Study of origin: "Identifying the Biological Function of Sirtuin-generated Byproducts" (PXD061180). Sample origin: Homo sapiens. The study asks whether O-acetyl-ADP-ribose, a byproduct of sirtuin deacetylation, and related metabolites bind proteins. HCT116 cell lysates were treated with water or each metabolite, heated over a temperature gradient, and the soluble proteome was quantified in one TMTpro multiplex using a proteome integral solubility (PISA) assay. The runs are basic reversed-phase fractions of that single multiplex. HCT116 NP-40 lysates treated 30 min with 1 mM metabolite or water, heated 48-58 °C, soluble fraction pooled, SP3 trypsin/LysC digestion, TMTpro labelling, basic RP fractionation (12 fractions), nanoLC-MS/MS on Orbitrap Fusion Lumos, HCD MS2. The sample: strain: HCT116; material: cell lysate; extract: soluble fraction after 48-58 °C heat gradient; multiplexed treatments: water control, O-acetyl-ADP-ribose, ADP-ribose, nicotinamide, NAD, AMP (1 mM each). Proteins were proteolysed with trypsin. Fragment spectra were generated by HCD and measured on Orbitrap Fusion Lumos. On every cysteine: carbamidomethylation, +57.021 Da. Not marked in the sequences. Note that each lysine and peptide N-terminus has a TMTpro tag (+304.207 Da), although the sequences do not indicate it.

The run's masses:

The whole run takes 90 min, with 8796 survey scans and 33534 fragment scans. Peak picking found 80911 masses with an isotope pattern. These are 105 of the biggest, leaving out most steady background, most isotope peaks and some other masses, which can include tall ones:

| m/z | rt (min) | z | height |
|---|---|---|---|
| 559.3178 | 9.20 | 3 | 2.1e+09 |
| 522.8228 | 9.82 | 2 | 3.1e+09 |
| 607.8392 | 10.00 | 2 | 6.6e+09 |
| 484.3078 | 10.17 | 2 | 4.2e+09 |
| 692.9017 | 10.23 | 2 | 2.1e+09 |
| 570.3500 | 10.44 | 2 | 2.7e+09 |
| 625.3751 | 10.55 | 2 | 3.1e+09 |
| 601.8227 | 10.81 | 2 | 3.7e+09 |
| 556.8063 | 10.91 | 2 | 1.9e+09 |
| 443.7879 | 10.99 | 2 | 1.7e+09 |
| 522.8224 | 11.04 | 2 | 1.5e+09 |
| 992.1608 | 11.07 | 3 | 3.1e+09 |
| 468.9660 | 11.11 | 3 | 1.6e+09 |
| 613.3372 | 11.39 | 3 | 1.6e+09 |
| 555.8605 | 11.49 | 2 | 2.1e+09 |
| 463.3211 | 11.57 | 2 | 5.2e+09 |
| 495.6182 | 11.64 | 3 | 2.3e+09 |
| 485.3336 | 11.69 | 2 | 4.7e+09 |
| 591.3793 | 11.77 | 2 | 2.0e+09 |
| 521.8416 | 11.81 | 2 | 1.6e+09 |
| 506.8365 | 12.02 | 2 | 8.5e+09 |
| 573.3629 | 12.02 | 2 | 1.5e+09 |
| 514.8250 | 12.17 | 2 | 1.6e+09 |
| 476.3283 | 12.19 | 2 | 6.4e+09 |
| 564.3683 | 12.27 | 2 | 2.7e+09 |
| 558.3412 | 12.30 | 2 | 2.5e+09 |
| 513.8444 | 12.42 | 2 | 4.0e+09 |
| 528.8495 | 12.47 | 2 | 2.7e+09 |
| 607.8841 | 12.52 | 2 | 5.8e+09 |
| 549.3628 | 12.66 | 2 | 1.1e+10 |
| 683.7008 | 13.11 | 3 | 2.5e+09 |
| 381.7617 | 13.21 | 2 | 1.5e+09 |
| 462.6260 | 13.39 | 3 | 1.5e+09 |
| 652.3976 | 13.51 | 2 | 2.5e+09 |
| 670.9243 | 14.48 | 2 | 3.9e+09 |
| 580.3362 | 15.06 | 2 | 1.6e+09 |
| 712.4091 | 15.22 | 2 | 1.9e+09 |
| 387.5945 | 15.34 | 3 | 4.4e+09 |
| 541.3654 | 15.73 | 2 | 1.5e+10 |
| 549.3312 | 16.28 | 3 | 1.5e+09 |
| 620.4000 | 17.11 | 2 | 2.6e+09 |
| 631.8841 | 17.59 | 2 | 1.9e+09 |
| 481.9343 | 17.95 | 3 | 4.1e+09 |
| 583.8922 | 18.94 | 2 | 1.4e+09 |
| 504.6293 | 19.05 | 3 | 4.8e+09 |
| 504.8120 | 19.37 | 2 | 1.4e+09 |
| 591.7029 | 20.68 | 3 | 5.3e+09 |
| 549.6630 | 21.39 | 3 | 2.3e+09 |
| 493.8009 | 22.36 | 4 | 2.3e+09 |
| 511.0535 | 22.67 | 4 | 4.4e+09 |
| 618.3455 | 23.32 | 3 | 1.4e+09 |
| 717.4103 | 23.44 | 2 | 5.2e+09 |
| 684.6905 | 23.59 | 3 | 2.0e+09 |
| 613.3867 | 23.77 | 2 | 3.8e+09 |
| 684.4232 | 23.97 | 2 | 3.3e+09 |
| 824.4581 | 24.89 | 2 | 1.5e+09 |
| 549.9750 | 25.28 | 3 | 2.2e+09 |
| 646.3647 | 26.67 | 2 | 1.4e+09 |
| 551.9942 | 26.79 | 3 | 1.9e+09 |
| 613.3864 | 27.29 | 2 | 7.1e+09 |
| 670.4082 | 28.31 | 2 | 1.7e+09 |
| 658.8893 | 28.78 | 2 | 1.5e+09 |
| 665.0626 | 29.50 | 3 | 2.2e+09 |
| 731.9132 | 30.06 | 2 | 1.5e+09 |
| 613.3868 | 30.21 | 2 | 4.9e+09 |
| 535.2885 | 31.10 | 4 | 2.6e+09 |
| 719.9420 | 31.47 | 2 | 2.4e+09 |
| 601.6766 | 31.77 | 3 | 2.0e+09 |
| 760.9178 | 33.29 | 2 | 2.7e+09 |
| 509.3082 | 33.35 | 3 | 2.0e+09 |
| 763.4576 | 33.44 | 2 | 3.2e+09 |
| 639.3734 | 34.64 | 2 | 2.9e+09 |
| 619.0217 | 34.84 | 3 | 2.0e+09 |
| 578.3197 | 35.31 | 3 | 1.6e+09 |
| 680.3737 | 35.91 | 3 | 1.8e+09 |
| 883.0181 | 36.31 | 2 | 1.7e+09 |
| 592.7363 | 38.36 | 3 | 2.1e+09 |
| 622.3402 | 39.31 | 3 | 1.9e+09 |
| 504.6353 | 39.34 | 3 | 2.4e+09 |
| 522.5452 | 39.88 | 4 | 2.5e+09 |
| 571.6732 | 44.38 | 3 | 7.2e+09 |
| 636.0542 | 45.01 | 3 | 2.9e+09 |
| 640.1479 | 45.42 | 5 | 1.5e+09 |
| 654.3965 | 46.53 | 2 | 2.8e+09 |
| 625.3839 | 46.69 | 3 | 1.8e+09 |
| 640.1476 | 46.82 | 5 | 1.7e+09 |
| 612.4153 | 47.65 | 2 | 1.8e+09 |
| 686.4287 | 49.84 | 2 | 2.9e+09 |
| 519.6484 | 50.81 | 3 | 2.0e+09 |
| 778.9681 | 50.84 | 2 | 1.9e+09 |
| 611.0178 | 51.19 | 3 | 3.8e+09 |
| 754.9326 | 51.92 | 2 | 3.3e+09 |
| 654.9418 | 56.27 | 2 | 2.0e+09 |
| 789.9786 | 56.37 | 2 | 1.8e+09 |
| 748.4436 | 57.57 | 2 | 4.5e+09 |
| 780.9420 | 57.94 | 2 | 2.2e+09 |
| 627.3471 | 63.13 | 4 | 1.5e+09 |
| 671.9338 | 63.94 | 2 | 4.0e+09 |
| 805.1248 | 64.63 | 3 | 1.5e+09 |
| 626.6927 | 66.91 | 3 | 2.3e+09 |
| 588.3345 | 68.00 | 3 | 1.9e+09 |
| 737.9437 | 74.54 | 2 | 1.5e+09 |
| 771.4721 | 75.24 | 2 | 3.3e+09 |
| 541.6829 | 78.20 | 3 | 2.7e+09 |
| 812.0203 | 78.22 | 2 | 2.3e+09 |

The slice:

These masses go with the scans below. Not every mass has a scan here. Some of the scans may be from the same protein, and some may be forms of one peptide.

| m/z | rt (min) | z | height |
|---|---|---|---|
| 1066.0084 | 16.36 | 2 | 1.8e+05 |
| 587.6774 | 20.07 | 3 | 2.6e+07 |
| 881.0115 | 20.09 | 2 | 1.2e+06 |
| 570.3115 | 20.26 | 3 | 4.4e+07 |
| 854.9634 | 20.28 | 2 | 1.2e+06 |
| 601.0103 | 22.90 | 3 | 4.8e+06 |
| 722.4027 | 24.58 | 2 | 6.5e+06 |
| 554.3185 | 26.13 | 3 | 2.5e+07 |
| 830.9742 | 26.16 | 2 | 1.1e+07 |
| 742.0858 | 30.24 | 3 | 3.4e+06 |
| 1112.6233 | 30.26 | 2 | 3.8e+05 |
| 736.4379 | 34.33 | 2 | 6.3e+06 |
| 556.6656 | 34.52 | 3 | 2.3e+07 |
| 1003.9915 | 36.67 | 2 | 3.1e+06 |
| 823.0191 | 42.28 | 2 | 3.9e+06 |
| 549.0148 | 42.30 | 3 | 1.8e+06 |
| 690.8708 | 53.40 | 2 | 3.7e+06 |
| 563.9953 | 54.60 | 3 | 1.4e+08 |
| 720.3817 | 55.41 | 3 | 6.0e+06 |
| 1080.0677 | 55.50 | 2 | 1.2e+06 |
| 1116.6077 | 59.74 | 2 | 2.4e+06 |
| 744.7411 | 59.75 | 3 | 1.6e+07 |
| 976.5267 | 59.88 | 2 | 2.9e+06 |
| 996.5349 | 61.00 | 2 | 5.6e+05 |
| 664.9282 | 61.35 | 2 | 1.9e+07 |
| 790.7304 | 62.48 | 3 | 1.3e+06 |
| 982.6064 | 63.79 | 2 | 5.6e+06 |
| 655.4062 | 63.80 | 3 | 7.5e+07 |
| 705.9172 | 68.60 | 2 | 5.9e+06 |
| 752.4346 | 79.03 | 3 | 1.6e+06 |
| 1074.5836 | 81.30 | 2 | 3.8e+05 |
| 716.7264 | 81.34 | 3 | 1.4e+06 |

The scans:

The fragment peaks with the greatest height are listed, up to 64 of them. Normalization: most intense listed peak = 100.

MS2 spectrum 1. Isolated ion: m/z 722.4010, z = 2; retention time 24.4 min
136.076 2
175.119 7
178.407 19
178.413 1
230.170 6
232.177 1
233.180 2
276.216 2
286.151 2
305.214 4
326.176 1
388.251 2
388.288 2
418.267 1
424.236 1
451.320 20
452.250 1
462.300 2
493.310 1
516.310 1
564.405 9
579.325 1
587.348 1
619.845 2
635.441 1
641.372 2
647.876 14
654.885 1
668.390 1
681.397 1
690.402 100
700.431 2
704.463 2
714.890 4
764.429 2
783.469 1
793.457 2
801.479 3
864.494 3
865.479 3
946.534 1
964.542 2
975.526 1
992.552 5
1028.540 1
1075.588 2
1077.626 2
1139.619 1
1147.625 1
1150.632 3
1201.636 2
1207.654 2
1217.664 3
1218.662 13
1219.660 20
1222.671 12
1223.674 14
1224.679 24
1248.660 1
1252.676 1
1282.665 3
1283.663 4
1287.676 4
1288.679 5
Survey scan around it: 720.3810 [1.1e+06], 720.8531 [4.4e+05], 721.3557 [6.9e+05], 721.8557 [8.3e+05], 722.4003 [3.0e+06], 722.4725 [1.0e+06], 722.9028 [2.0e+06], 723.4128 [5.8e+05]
Leading candidate: M[Oxidation]QALTYLQR
Assignment confidence: 90%
Marked peaks: y1 at 175.12, y4 at 579.33, y6 at 793.46, y7 at 864.49, y8 at 992.55, b1 at 452.25, b4 at 764.43, b5 at 865.48, b6 at 1028.54, y2-NH3 at 286.15, y7-NH3 2+ at 424.24, y8-NH3 at 975.53, b2-CH4SO at 516.31, b3-CH4SO at 587.35, b4-CH4SO at 700.43, b5-CH4SO at 801.48, b6-CH4SO at 964.54, b7-CH4SO at 1077.63, p-CH4SO 2+ at 690.40, imm(Y) at 136.08, cleaved tag at 305.21

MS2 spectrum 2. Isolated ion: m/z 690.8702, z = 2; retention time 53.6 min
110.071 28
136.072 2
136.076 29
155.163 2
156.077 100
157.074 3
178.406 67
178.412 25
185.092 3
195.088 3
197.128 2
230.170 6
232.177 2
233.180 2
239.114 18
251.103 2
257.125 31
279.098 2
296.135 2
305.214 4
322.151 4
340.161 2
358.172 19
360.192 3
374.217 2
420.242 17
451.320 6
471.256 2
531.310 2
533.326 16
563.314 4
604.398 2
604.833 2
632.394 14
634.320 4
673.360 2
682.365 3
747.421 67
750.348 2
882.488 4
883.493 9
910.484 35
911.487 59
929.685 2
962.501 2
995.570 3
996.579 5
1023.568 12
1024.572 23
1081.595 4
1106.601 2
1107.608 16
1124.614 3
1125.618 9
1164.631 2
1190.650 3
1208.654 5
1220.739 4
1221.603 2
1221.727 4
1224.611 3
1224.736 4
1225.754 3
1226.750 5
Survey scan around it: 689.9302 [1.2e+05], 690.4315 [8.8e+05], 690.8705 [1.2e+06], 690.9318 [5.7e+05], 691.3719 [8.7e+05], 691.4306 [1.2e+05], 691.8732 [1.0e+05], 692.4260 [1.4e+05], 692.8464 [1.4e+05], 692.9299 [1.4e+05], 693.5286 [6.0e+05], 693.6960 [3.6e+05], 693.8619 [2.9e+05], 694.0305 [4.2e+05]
Leading candidate: DLVDYITTH
Assignment confidence: 99%
Marked peaks: y1 at 156.08, y2 at 257.13, y3 at 358.17, y4 at 471.26, y5 at 634.32, b1 at 420.24, b2 at 533.33, b3 at 632.39, b4 at 747.42, b5 at 910.48, b6 at 1023.57, b7 at 1124.61, y2-H2O at 239.11, y3-H2O at 340.16, b7-H2O at 1106.60, a3 at 604.40, a5 at 882.49, a6 at 995.57, internal-DY-CO at 251.10, internal-DY at 279.10, imm(H) at 110.07, imm(Y) at 136.08, cleaved tag at 305.21

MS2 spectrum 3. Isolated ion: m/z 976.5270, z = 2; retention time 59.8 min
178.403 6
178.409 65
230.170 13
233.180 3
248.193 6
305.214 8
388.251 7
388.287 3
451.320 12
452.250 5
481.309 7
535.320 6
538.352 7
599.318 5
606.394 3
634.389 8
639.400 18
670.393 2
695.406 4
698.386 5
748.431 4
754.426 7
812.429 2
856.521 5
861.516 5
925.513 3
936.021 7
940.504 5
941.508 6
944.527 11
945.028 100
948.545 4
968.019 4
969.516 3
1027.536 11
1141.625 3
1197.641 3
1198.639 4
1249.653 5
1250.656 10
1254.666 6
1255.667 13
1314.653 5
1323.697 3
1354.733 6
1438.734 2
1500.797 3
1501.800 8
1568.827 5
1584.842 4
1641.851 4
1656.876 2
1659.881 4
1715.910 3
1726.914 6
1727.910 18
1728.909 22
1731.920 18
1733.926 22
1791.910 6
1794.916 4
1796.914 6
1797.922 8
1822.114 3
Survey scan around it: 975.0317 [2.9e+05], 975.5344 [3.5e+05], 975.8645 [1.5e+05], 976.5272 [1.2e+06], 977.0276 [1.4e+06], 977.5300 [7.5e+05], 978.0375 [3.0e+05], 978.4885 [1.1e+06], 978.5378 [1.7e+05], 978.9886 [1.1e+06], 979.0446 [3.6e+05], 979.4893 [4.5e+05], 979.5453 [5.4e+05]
Leading candidate: M[Oxidation]FVGGLSWDTSK
Assignment confidence: 99%
Marked peaks: y1 at 451.32, y2 at 538.35, y3 at 639.40, y4 at 754.43, y5 at 940.50, y6 at 1027.54, y8 at 1197.64, y9 at 1254.67, y11 at 1500.80, b1 at 452.25, b2 at 599.32, b3 at 698.39, b5 at 812.43, b6 at 925.51, b2-CH4SO at 535.32, b3-CH4SO at 634.39, b5-CH4SO at 748.43, b6-CH4SO at 861.52, b7-CH4SO at 948.55, b9-CH4SO at 1249.65, a3 at 670.39, p-CH4SO 2+ at 944.53, p-NH3 2+ at 968.02, cleaved tag at 305.21, y5 M+1 at 941.51, y8 M+1 at 1198.64

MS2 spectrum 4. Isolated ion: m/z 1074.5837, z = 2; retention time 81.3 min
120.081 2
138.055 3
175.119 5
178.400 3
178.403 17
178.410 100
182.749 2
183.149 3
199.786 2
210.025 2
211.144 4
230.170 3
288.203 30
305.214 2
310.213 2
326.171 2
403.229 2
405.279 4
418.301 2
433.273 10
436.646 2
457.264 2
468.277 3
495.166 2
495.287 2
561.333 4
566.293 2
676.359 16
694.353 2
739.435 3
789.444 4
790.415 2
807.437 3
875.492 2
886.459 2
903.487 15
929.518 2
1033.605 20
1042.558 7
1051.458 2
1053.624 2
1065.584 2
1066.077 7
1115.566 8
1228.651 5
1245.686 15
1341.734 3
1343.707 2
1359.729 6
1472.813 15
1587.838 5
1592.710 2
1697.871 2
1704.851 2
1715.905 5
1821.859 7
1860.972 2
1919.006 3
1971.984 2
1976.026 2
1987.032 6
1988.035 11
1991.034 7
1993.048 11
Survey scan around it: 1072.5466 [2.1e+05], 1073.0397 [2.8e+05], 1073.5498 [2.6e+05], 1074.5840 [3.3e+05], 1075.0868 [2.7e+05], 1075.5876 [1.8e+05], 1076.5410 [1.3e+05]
Leading candidate: QQDLNPDLILQYDIR
Assignment confidence: 99%
Marked peaks: y1 at 175.12, y2 at 288.20, y3 at 403.23, y4 at 566.29, y5 at 694.35, y6 at 807.44, y8 at 1033.61, y10 at 1245.69, y11 at 1359.73, y12 at 1472.81, y13 at 1587.84, y14 at 1715.91, b1 at 433.27, b2 at 561.33, b3 at 676.36, b4 at 789.44, b5 at 903.49, b7 at 1115.57, b8 at 1228.65, b9 at 1341.73, b13 at 1860.97, y6-NH3 at 790.42, b5-NH3 at 886.46, a1 at 405.28, a5 at 875.49, p-H2O 2+ at 1065.58, p-NH3 2+ at 1066.08, internal-PDL at 326.17, cleaved tag at 305.21

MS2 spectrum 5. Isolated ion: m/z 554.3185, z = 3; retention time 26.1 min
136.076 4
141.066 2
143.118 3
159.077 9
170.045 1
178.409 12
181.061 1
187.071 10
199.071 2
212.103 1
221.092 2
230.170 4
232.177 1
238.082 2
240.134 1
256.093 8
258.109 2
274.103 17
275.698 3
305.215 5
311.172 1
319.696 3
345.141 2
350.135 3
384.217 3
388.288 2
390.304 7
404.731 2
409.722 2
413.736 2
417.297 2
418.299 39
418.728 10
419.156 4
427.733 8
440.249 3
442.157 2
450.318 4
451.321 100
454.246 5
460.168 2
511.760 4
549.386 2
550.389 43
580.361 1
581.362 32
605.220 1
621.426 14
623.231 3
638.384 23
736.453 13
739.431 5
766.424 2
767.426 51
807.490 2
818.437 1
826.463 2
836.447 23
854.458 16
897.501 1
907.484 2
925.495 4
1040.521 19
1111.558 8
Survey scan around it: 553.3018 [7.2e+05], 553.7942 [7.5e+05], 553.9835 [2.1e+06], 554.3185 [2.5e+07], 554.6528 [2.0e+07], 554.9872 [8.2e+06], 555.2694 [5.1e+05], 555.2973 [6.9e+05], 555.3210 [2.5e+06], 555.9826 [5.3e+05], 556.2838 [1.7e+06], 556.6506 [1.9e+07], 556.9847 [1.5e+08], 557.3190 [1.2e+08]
Leading candidate: IYGESADAVK
Assignment confidence: 99%
Marked peaks: y1 at 451.32, y2 at 550.39, y2 2+ at 275.70, y3 at 621.43, y4 at 736.45, y5 at 807.49, b1 at 418.30, b2 at 581.36, b3 at 638.38, b4 at 767.43, b5 at 854.46, b6 at 925.50, b7 at 1040.52, b8 at 1111.56, b5-H2O at 836.45, b6-H2O at 907.48, a1 at 390.30, a4 at 739.43, a5 at 826.46, a6 at 897.50, internal-SA-H2O at 141.07, internal-SA at 159.08, internal-GE at 187.07, internal-YG at 221.09, internal-GES-H2O at 256.09, internal-ADA at 258.11, internal-GES at 274.10, internal-GESA at 345.14, internal-YGE at 350.14, imm(Y) at 136.08, cleaved tag at 305.22

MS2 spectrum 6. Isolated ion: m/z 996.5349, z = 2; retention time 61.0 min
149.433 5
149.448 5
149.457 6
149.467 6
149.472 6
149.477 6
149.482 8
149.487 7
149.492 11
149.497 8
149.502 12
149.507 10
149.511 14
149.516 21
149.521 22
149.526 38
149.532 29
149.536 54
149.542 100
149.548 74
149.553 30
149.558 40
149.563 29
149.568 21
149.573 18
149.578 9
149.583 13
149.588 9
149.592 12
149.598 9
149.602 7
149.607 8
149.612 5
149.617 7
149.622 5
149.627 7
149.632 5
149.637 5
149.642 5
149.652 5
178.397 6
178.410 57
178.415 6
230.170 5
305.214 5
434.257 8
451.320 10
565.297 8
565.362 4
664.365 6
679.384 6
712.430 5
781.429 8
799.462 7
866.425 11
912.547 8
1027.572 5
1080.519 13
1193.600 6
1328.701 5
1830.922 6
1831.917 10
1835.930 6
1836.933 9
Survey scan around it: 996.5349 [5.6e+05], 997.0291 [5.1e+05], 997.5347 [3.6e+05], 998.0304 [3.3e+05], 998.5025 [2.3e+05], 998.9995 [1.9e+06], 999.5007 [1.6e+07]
Leading candidate: EMVSDVDLSFNK
Assignment confidence: 90%
Marked peaks: y1 at 451.32, y2 at 565.36, y3 at 712.43, y4 at 799.46, y5 at 912.55, y6 at 1027.57, y9 at 1328.70, b1 at 434.26, b2 at 565.30, b3 at 664.37, b5 at 866.43, b7 at 1080.52, b8 at 1193.60, cleaved tag at 305.21

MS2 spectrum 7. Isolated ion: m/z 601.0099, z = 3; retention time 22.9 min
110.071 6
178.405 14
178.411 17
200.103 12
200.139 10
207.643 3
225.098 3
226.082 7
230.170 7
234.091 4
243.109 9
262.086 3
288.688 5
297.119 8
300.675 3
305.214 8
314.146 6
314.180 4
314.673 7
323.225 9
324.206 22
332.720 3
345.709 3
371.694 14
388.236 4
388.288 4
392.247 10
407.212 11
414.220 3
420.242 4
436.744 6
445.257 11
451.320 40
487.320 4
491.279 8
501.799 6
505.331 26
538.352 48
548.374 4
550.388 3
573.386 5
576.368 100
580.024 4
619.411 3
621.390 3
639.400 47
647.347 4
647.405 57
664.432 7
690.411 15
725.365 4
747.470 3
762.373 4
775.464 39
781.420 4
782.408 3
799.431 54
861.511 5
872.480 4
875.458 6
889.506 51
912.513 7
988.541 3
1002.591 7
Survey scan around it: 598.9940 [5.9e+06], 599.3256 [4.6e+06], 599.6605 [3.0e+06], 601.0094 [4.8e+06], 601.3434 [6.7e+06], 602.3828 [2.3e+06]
Leading candidate: SLAAQNICTSK
Assignment confidence: 99%
Marked peaks: y1 at 451.32, y2 at 538.35, y3 at 639.40, y4 at 799.43, y5 at 912.51, b1 at 392.25, b2 at 505.33, b3 at 576.37, b4 at 647.41, b5 at 775.46, b6 at 889.51, b7 at 1002.59, y3-H2O at 621.39, y4-H2O at 781.42, y4-NH3 at 782.41, b2-H2O at 487.32, b6-NH3 at 872.48, a3 at 548.37, a4 at 619.41, a5 at 747.47, a6 at 861.51, internal-AQ at 200.10, internal-CT-CO at 234.09, internal-QN at 243.11, internal-CT at 262.09, internal-AQN at 314.15, cleaved tag at 305.21

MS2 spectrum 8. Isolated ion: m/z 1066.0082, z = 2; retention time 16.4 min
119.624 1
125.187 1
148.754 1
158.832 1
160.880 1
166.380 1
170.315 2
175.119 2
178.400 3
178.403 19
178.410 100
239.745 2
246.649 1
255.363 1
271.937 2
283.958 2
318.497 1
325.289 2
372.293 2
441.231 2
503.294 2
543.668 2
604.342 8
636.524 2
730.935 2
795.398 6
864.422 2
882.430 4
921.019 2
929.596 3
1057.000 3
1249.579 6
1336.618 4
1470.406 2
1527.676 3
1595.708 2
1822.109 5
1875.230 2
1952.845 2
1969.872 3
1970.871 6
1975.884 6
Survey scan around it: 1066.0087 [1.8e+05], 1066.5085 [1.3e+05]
Leading candidate: SGSMQSPMSSQDTSQLR
Assignment confidence: 90%
Marked peaks: y1 at 175.12, y4 at 503.29, y5 at 604.34, y11 at 1249.58, y12 at 1336.62, y14 at 1595.71, b5 at 795.40, b6 at 882.43, b12 at 1527.68, b6-H2O at 864.42, p-H2O 2+ at 1057.00

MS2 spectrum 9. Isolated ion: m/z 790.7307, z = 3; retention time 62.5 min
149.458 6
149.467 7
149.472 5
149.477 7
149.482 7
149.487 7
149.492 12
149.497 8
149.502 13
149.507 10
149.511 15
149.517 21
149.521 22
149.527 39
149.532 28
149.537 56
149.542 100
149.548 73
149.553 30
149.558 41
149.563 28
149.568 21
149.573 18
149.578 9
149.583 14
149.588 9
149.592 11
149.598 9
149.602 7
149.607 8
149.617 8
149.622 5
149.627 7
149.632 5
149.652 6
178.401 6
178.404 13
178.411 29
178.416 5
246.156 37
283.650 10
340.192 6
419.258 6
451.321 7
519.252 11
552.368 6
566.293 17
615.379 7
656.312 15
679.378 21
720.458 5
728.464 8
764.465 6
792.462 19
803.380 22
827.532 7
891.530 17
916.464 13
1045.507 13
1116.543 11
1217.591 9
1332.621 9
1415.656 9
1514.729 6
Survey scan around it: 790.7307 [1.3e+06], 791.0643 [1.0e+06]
Leading candidate: NM[Oxidation]LLVM[Oxidation]DTAEIFHSADAR
Assignment confidence: 99%
Marked peaks: y2 at 246.16, y5 at 519.25, y6 at 656.31, y7 at 803.38, y8 at 916.46, y9 at 1045.51, y10 at 1116.54, y11 at 1217.59, y12 at 1332.62, b1 at 419.26, b2 at 566.29, b3 at 679.38, b4 at 792.46, b5 at 891.53, y13-CH4SO at 1415.66, y14-CH4SO at 1514.73, b3-CH4SO at 615.38, b4-CH4SO at 728.46, b5-CH4SO at 827.53, a4 at 764.47

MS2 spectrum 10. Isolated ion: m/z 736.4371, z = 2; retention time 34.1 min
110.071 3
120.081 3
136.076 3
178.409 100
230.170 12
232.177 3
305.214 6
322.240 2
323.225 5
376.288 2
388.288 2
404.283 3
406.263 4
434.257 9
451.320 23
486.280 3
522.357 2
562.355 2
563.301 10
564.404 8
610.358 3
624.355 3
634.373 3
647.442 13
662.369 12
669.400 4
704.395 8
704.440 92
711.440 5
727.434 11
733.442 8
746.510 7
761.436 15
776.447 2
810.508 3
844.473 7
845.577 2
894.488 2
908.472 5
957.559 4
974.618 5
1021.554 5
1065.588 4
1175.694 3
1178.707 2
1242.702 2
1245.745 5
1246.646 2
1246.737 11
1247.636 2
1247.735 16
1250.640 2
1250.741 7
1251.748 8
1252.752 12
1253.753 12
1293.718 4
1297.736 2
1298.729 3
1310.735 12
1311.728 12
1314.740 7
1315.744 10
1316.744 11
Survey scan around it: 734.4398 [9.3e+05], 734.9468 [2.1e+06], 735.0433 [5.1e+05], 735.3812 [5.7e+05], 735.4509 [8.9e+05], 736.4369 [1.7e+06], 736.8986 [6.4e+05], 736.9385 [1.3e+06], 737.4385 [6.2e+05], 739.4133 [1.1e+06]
Leading candidate: EEVVM[Oxidation]LK
Assignment confidence: 99%
Marked peaks: y1 at 451.32, y2 at 564.40, y3 at 711.44, y4 at 810.51, b1 at 434.26, b2 at 563.30, b3 at 662.37, b4 at 761.44, b5 at 908.47, b6 at 1021.55, y3-CH4SO at 647.44, y4-CH4SO at 746.51, y5-CH4SO at 845.58, y6-CH4SO at 974.62, b5-CH4SO at 844.47, b6-CH4SO at 957.56, a1 at 406.26, a3 at 634.37, a4 at 733.44, p-CH4SO 2+ at 704.44, p-H2O 2+ at 727.43, cleaved tag at 305.21

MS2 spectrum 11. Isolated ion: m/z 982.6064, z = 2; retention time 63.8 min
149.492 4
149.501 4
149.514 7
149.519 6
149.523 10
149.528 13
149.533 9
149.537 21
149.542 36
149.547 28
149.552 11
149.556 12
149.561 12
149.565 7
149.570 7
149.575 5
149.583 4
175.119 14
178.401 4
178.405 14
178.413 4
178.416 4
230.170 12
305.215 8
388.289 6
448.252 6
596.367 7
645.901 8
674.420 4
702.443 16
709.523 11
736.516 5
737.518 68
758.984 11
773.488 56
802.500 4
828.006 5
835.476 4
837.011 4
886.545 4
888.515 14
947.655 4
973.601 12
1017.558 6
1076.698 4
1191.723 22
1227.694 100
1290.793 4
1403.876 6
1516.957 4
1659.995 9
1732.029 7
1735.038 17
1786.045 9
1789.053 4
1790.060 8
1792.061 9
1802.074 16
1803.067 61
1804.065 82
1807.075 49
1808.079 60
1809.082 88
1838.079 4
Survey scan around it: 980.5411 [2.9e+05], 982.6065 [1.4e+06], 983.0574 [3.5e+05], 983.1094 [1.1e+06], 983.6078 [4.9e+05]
Leading candidate: KPIEDVLLSSVR
Assignment confidence: 99%
Marked peaks: y1 at 175.12, y4 at 448.25, y6 at 674.42, y7 at 773.49, y8 at 888.52, y9 at 1017.56, y11 at 1227.69, b1 at 737.52, b3 at 947.66, b4 at 1076.70, b5 at 1191.72, b6 at 1290.79, b6 2+ at 645.90, b7 at 1403.88, b7 2+ at 702.44, b8 at 1516.96, b8 2+ at 758.98, b9 2+ at 802.50, b10-H2O 2+ at 837.01, b11-H2O 2+ at 886.55, a1 at 709.52, p-H2O 2+ at 973.60, cleaved tag at 305.22

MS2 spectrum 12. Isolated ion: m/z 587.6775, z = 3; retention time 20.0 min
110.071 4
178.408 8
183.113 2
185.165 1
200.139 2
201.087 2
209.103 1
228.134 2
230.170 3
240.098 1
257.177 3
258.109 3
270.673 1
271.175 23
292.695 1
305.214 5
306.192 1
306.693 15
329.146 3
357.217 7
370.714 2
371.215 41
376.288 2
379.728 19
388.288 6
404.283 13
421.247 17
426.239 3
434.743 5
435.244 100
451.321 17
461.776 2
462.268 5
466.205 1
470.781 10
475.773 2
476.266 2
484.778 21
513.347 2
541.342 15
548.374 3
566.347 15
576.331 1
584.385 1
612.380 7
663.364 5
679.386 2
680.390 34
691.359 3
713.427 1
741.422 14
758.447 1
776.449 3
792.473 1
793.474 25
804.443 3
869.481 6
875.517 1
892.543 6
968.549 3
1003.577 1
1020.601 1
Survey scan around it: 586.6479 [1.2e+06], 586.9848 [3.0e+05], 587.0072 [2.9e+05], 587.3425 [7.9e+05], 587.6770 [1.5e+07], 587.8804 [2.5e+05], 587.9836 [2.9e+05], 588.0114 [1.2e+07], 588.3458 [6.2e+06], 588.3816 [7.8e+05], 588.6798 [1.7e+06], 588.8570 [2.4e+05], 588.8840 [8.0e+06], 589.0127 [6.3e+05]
Leading candidate: VHAEQVLNDK
Assignment confidence: 99%
Marked peaks: y1 at 451.32, y2 at 566.35, y3 at 680.39, y4 at 793.47, y5 at 892.54, y6 at 1020.60, b1 at 404.28, b2 at 541.34, b2 2+ at 271.18, b3 at 612.38, b3 2+ at 306.69, b4 at 741.42, b4 2+ at 371.22, b5 at 869.48, b5 2+ at 435.24, b6 at 968.55, b6 2+ at 484.78, y3-NH3 at 663.36, y4-NH3 at 776.45, y5-NH3 at 875.52, y6-NH3 at 1003.58, b5-H2O 2+ at 426.24, b6-H2O 2+ at 475.77, b6-NH3 2+ at 476.27, a1 at 376.29, a2 at 513.35, a3 at 584.39, a4 at 713.43, internal-QV-CO at 200.14, internal-AE at 201.09, internal-HA at 209.10, internal-QV at 228.13, internal-EQ-H2O at 240.10, internal-EQ at 258.11, internal-AEQ at 329.15, internal-HAEQ at 466.21, imm(H) at 110.07, cleaved tag at 305.21

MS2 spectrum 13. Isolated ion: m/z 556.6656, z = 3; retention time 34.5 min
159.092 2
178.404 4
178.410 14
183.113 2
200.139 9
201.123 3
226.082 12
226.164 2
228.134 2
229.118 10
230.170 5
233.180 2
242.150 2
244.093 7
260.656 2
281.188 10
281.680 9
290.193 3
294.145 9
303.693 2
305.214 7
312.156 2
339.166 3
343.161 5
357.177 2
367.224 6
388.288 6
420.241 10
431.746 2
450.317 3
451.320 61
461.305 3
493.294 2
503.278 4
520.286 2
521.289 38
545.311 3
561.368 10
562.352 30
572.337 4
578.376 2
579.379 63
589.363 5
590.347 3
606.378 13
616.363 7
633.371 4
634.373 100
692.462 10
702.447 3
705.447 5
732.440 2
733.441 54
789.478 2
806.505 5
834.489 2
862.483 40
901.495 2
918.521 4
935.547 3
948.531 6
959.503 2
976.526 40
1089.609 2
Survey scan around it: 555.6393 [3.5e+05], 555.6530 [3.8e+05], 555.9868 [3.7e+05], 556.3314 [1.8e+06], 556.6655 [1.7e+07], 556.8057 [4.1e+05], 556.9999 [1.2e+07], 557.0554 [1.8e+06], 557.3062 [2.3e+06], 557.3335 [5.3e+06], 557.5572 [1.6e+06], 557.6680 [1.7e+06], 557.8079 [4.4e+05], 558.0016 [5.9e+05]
Leading candidate: DTIVENIQK
Assignment confidence: 99%
Marked peaks: y1 at 451.32, y1 2+ at 226.16, y2 at 579.38, y2 2+ at 290.19, y3 at 692.46, y4 at 806.51, y5 at 935.55, b1 at 420.24, b2 at 521.29, b3 at 634.37, b4 at 733.44, b5 at 862.48, b6 at 976.53, b7 at 1089.61, y2-H2O at 561.37, y2-NH3 at 562.35, y2-NH3 2+ at 281.68, y4-NH3 at 789.48, y5-NH3 at 918.52, b2-H2O at 503.28, b3-H2O at 616.36, b6-NH3 at 959.50, a2 at 493.29, a3 at 606.38, a4 at 705.45, a6 at 948.53, p 2+ at 834.49, internal-NI-CO at 200.14, internal-VE-CO at 201.12, internal-EN-H2O at 226.08, internal-NI at 228.13, internal-VE at 229.12, internal-IQ at 242.15, internal-EN at 244.09, internal-ENI-H2O at 339.17, internal-VEN at 343.16, internal-ENI at 357.18, cleaved tag at 305.21

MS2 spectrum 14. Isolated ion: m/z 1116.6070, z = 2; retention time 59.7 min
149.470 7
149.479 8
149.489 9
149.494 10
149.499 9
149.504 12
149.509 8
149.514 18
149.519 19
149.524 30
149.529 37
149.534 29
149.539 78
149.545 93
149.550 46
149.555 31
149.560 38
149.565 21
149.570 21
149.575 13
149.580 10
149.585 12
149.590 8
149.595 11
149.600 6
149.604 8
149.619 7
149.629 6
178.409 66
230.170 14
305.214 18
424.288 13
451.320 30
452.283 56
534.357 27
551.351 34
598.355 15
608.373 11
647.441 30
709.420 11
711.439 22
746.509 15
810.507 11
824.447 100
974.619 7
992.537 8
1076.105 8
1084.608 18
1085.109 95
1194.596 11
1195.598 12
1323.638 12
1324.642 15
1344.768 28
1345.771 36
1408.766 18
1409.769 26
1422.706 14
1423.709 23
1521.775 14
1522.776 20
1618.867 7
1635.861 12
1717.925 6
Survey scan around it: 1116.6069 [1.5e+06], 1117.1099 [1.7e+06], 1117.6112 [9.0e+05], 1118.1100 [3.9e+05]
Leading candidate: FVGTDPASDEVVLM[Oxidation]K
Assignment confidence: 99%
Marked peaks: y1 at 451.32, y2 at 598.36, y3 at 711.44, y4 at 810.51, y10 at 1408.77, b1 at 452.28, b2 at 551.35, b3 at 608.37, b4 at 709.42, b5 at 824.45, b7 at 992.54, b9 at 1194.60, b10 at 1323.64, b11 at 1422.71, b12 at 1521.78, y2-CH4SO at 534.36, y3-CH4SO at 647.44, y4-CH4SO at 746.51, y6-CH4SO at 974.62, y10-CH4SO at 1344.77, a1 at 424.29, p-CH4SO 2+ at 1084.61, cleaved tag at 305.21, b9 M+1 at 1195.60, b10 M+1 at 1324.64, y10-CH4SO M+1 at 1345.77, y10 M+1 at 1409.77, b11 M+1 at 1423.71, b12 M+1 at 1522.78

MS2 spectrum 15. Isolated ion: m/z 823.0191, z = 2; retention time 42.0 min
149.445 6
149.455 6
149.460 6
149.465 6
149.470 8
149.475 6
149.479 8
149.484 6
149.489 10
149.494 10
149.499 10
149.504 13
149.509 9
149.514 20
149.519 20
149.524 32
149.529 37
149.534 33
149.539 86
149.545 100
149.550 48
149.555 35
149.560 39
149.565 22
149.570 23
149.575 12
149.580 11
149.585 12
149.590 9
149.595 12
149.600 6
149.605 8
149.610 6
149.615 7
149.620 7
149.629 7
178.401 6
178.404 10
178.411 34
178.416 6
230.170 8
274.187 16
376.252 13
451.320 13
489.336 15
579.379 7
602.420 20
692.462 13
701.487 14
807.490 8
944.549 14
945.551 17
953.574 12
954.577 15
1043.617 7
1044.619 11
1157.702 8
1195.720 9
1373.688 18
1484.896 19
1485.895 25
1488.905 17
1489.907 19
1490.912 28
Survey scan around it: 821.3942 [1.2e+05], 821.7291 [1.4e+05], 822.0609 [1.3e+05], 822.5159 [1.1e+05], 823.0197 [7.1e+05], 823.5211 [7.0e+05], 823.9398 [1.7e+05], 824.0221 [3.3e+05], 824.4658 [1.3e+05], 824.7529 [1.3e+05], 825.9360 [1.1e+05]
Leading candidate: ALLVHDLQK
Assignment confidence: 90%
Marked peaks: y1 at 451.32, y2 at 579.38, y3 at 692.46, y4 at 807.49, y5 at 944.55, y6 at 1043.62, b1 at 376.25, b2 at 489.34, b3 at 602.42, b4 at 701.49, b6 at 953.57

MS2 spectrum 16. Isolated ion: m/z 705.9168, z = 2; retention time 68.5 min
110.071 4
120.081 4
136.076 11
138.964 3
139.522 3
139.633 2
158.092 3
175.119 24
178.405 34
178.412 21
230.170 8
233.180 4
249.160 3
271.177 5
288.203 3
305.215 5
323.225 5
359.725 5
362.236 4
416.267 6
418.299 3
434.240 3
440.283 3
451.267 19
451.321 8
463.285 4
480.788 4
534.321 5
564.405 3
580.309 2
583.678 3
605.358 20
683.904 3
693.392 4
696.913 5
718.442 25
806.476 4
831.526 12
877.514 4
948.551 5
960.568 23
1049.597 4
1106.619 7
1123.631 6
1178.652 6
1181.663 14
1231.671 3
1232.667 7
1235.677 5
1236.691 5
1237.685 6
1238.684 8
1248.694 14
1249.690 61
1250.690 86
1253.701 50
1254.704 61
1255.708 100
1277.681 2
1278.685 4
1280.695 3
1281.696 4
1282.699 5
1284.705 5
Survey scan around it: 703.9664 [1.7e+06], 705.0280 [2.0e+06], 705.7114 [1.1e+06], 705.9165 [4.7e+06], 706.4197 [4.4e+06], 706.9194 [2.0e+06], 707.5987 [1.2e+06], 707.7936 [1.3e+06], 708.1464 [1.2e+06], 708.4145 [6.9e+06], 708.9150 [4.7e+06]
Leading candidate: GTAAILEYLR
Assignment confidence: 99%
Marked peaks: y1 at 175.12, y2 at 288.20, y3 at 451.27, y4 at 580.31, y5 at 693.39, y6 at 806.48, y7 at 877.51, y8 at 948.55, y9 at 1049.60, b1 at 362.24, b2 at 463.29, b3 at 534.32, b4 at 605.36, b5 at 718.44, b6 at 831.53, b7 at 960.57, b8 at 1123.63, y1-NH3 at 158.09, y2-NH3 at 271.18, y3-NH3 at 434.24, p-H2O 2+ at 696.91, imm(Y) at 136.08, cleaved tag at 305.22

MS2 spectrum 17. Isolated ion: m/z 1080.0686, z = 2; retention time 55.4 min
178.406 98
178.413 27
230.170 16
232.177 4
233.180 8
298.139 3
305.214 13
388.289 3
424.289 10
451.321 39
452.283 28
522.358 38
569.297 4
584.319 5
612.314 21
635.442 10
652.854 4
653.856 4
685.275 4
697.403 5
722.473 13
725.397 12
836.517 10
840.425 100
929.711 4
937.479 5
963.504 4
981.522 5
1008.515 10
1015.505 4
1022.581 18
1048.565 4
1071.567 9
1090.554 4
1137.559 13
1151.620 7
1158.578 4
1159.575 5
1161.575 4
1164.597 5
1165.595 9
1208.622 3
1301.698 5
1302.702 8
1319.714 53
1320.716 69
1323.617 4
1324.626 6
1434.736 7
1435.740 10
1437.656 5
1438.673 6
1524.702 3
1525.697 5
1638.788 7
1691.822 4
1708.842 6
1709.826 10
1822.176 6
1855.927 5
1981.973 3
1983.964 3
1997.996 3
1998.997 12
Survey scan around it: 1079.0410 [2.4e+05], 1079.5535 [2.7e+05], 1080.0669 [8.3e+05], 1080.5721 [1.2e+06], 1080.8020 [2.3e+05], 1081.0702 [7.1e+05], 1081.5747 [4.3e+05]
Leading candidate: FCLDPAEGENSIAK
Assignment confidence: 99%
Marked peaks: y1 at 451.32, y2 at 522.36, y3 at 635.44, y4 at 722.47, y5 at 836.52, y7 at 1022.58, y8 at 1151.62, y10 at 1319.71, y11 at 1434.74, b1 at 452.28, b2 at 612.31, b3 at 725.40, b4 at 840.43, b5 at 937.48, b6 at 1008.52, b7 at 1137.56, b9 at 1323.62, b10 at 1437.66, b11 at 1524.70, y10-H2O at 1301.70, a1 at 424.29, a2 at 584.32, a3 at 697.40, internal-PAE at 298.14, cleaved tag at 305.21, y10-H2O M+1 at 1302.70, y10 M+1 at 1320.72, b9 M+1 at 1324.63, y11 M+1 at 1435.74, b11 M+1 at 1525.70

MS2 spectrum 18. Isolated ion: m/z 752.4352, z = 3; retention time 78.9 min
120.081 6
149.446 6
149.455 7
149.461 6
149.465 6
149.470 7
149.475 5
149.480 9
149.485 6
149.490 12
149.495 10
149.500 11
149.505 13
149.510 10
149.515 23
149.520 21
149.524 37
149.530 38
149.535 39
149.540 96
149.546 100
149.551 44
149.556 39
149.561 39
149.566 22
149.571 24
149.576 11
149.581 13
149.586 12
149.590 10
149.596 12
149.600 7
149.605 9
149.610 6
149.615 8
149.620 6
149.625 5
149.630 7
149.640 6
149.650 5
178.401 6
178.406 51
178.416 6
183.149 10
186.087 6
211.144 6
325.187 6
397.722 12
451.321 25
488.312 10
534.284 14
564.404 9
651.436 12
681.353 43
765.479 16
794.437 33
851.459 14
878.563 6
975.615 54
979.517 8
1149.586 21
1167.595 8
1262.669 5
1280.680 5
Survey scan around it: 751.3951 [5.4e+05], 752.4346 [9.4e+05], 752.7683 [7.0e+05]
Leading candidate: NDFIGQSTIPLNSLK
Assignment confidence: 99%
Marked peaks: y1 at 451.32, y2 at 564.40, y3 at 651.44, y4 at 765.48, y5 at 878.56, y6 at 975.62, y6 2+ at 488.31, b2 at 534.28, b3 at 681.35, b4 at 794.44, b5 at 851.46, b6 at 979.52, b8 at 1167.60, b9 at 1280.68, b8-H2O at 1149.59, b9-H2O at 1262.67, internal-PLN at 325.19, imm(F) at 120.08

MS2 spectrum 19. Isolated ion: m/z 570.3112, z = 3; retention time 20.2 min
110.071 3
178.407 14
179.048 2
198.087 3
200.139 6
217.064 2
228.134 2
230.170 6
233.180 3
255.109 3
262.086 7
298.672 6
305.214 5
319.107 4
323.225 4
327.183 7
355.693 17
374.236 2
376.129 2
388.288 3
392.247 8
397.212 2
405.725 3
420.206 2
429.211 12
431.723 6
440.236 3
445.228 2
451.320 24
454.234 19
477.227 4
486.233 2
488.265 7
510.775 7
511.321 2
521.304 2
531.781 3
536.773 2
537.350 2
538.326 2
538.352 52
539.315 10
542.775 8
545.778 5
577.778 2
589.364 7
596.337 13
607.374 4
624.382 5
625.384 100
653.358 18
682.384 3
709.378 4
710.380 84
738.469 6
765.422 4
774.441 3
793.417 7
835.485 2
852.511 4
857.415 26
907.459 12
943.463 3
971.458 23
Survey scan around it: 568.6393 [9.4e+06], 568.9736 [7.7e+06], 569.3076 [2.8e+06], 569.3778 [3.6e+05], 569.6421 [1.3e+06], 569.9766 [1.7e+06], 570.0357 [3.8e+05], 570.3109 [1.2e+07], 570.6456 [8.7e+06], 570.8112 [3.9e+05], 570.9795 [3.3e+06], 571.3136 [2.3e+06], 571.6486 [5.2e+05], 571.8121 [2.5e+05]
Leading candidate: SFGGGM[Oxidation]NLSSK
Assignment confidence: 99%
Marked peaks: y1 at 451.32, y2 at 538.35, y3 at 625.38, y4 at 738.47, y5 at 852.51, b1 at 392.25, b2 at 539.32, b3 at 596.34, b4 at 653.36, b5 at 710.38, b6 at 857.42, b7 at 971.46, y3-H2O at 607.37, y5-NH3 at 835.49, b2-H2O at 521.30, b6-CH4SO at 793.42, b7-CH4SO at 907.46, a2 at 511.32, a5 at 682.38, a7 at 943.46, internal-NL-CO at 200.14, internal-NL at 228.13, internal-M[Oxidation]N at 262.09, internal-GM[Oxidation]N at 319.11, internal-GGM[Oxidation]N at 376.13, cleaved tag at 305.21

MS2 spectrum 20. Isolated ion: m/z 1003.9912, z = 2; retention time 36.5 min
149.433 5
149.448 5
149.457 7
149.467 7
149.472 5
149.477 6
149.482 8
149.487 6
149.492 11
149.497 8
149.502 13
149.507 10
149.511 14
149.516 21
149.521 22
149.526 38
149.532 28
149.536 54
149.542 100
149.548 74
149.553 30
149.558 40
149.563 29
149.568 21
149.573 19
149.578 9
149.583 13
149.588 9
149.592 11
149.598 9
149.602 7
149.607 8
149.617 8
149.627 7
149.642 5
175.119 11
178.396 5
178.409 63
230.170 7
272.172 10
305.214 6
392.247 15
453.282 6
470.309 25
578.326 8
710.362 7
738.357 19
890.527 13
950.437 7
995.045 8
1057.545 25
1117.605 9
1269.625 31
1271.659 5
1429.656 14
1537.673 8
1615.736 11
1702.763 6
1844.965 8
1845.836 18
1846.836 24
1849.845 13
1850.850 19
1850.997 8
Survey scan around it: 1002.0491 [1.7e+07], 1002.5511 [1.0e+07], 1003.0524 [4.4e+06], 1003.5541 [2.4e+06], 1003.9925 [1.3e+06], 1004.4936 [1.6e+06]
Leading candidate: SWCPDCVQAEPVVR
Assignment confidence: 90%
Marked peaks: y1 at 175.12, y4 at 470.31, y9 at 1057.55, y11 at 1269.63, y12 at 1429.66, y13 at 1615.74, b1 at 392.25, b2 at 578.33, b3 at 738.36, b5 at 950.44, b10 at 1537.67, y4-NH3 at 453.28, a3 at 710.36, cleaved tag at 305.21

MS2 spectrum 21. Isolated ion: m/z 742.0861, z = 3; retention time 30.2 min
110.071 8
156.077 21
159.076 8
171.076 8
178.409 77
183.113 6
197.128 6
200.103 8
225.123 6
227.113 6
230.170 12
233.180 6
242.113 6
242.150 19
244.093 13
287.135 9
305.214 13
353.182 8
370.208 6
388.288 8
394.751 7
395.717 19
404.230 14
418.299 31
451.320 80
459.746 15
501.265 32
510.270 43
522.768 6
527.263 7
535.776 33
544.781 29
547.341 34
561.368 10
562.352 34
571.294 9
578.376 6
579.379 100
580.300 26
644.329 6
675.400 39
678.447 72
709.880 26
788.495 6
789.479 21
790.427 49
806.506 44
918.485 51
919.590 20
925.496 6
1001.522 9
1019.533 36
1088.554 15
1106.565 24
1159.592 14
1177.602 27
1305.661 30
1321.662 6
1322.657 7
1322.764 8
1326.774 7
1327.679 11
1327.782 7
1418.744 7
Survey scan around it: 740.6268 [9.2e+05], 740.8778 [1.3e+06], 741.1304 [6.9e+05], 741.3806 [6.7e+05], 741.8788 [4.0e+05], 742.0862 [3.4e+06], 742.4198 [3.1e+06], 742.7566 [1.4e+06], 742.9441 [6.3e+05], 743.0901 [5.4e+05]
Leading candidate: LEQDQTSAQLQVQK
Assignment confidence: 99%
Marked peaks: y1 at 451.32, y2 at 579.38, y3 at 678.45, y4 at 806.51, y5 at 919.59, b1 at 418.30, b2 at 547.34, b3 at 675.40, b4 at 790.43, b5 at 918.49, b6 at 1019.53, b7 at 1106.57, b8 at 1177.60, b9 at 1305.66, b10 at 1418.74, y2-H2O at 561.37, y2-NH3 at 562.35, y4-H2O at 788.50, y4-NH3 at 789.48, b6-H2O at 1001.52, b7-H2O at 1088.55, b8-H2O at 1159.59, internal-SA at 159.08, internal-AQ at 200.10, internal-QL at 242.15, internal-QD at 244.09, internal-SAQ at 287.14, internal-QLQ at 370.21, cleaved tag at 305.21

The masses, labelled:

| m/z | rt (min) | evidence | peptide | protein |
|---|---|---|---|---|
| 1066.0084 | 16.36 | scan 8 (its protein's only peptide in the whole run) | SGSMQSPMSSQDTSQLR | VWA5A (rests on one peptide) |
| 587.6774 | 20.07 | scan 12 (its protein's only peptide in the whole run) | VHAEQVLNDK | MIA2 (or a close relative) (rests on one peptide) |
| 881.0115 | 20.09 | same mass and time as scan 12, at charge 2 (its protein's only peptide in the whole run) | VHAEQVLNDK | MIA2 (or a close relative) (rests on one peptide) |
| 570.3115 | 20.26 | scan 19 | SFGGGM[Oxidation]NLSSK | PMPCB |
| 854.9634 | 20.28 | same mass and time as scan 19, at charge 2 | SFGGGM[Oxidation]NLSSK | PMPCB |
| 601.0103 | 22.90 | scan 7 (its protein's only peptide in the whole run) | SLAAQNICTSK | PASK (rests on one peptide) |
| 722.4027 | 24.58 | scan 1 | M[Oxidation]QALTYLQR | GBF1 |
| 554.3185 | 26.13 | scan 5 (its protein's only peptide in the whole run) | IYGESADAVK | FXR1 (rests on one peptide) |
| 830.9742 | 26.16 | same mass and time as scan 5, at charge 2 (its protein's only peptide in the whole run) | IYGESADAVK | FXR1 (rests on one peptide) |
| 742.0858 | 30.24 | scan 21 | LEQDQTSAQLQVQK | DST |
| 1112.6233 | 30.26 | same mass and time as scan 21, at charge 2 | LEQDQTSAQLQVQK | DST |
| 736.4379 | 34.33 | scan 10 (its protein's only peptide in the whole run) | EEVVM[Oxidation]LK | LRRFIP1 (rests on one peptide) |
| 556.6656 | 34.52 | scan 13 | DTIVENIQK | POLA1 |
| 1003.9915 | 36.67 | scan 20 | SWCPDCVQAEPVVR | TXNDC17 |
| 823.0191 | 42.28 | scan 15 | ALLVHDLQK | GBF1 |
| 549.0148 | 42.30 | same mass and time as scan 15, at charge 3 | ALLVHDLQK | GBF1 |
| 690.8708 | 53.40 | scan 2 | DLVDYITTH | PMPCB |
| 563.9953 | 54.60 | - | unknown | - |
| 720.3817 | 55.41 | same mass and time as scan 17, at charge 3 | FCLDPAEGENSIAK | DST |
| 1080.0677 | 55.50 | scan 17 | FCLDPAEGENSIAK | DST |
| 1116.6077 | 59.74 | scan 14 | FVGTDPASDEVVLM[Oxidation]K | GBF1 |
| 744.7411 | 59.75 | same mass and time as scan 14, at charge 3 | FVGTDPASDEVVLM[Oxidation]K | GBF1 |
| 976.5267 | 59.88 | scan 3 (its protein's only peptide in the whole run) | M[Oxidation]FVGGLSWDTSK | HNRNPAB (rests on one peptide) |
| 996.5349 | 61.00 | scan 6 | EMVSDVDLSFNK | LRRC40 |
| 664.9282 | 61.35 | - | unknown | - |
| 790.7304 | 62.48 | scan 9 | NM[Oxidation]LLVM[Oxidation]DTAEIFHSADAR | GBF1 |
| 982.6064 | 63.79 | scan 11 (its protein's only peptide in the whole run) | KPIEDVLLSSVR | PDCL3 (rests on one peptide) |
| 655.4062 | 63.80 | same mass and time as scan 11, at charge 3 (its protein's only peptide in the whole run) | KPIEDVLLSSVR | PDCL3 (rests on one peptide) |
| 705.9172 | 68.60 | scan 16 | GTAAILEYLR | LRRC40 |
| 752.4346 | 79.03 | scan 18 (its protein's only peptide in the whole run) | NDFIGQSTIPLNSLK | PLCD1 (rests on one peptide) |
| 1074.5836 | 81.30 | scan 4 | QQDLNPDLILQYDIR | POLA1 |
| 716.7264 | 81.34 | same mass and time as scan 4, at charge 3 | QQDLNPDLILQYDIR | POLA1 |

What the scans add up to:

- Scans 1, 9, 14 and 15: 4 peptides of Golgi-specific brefeldin A-resistance guanine nucleotide exchange factor 1 (GBF1, Q92538). These scans cover residues 121-135, 1563-1580 and 1674-1691 of its 1860 residues.
- Scans 2 and 19: 2 peptides of Mitochondrial-processing peptidase subunit beta (PMPCB, O75439). These scans cover residues 225-233 and 326-336 of its 489 residues.
- Scans 4 and 13: 2 peptides of DNA polymerase alpha catalytic subunit (POLA1, P09884). These scans cover residues 931-945 and 1106-1114 of its 1462 residues.
- Scans 6 and 16: 2 peptides of Leucine-rich repeat-containing protein 40 (LRRC40, Q9H9A6). These scans cover residues 449-460 and 588-597 of its 602 residues.
- Scans 17 and 21: 2 peptides of Dystonin (DST, Q03001). These scans cover residues 4983-4996 and 5859-5872 of its 7570 residues.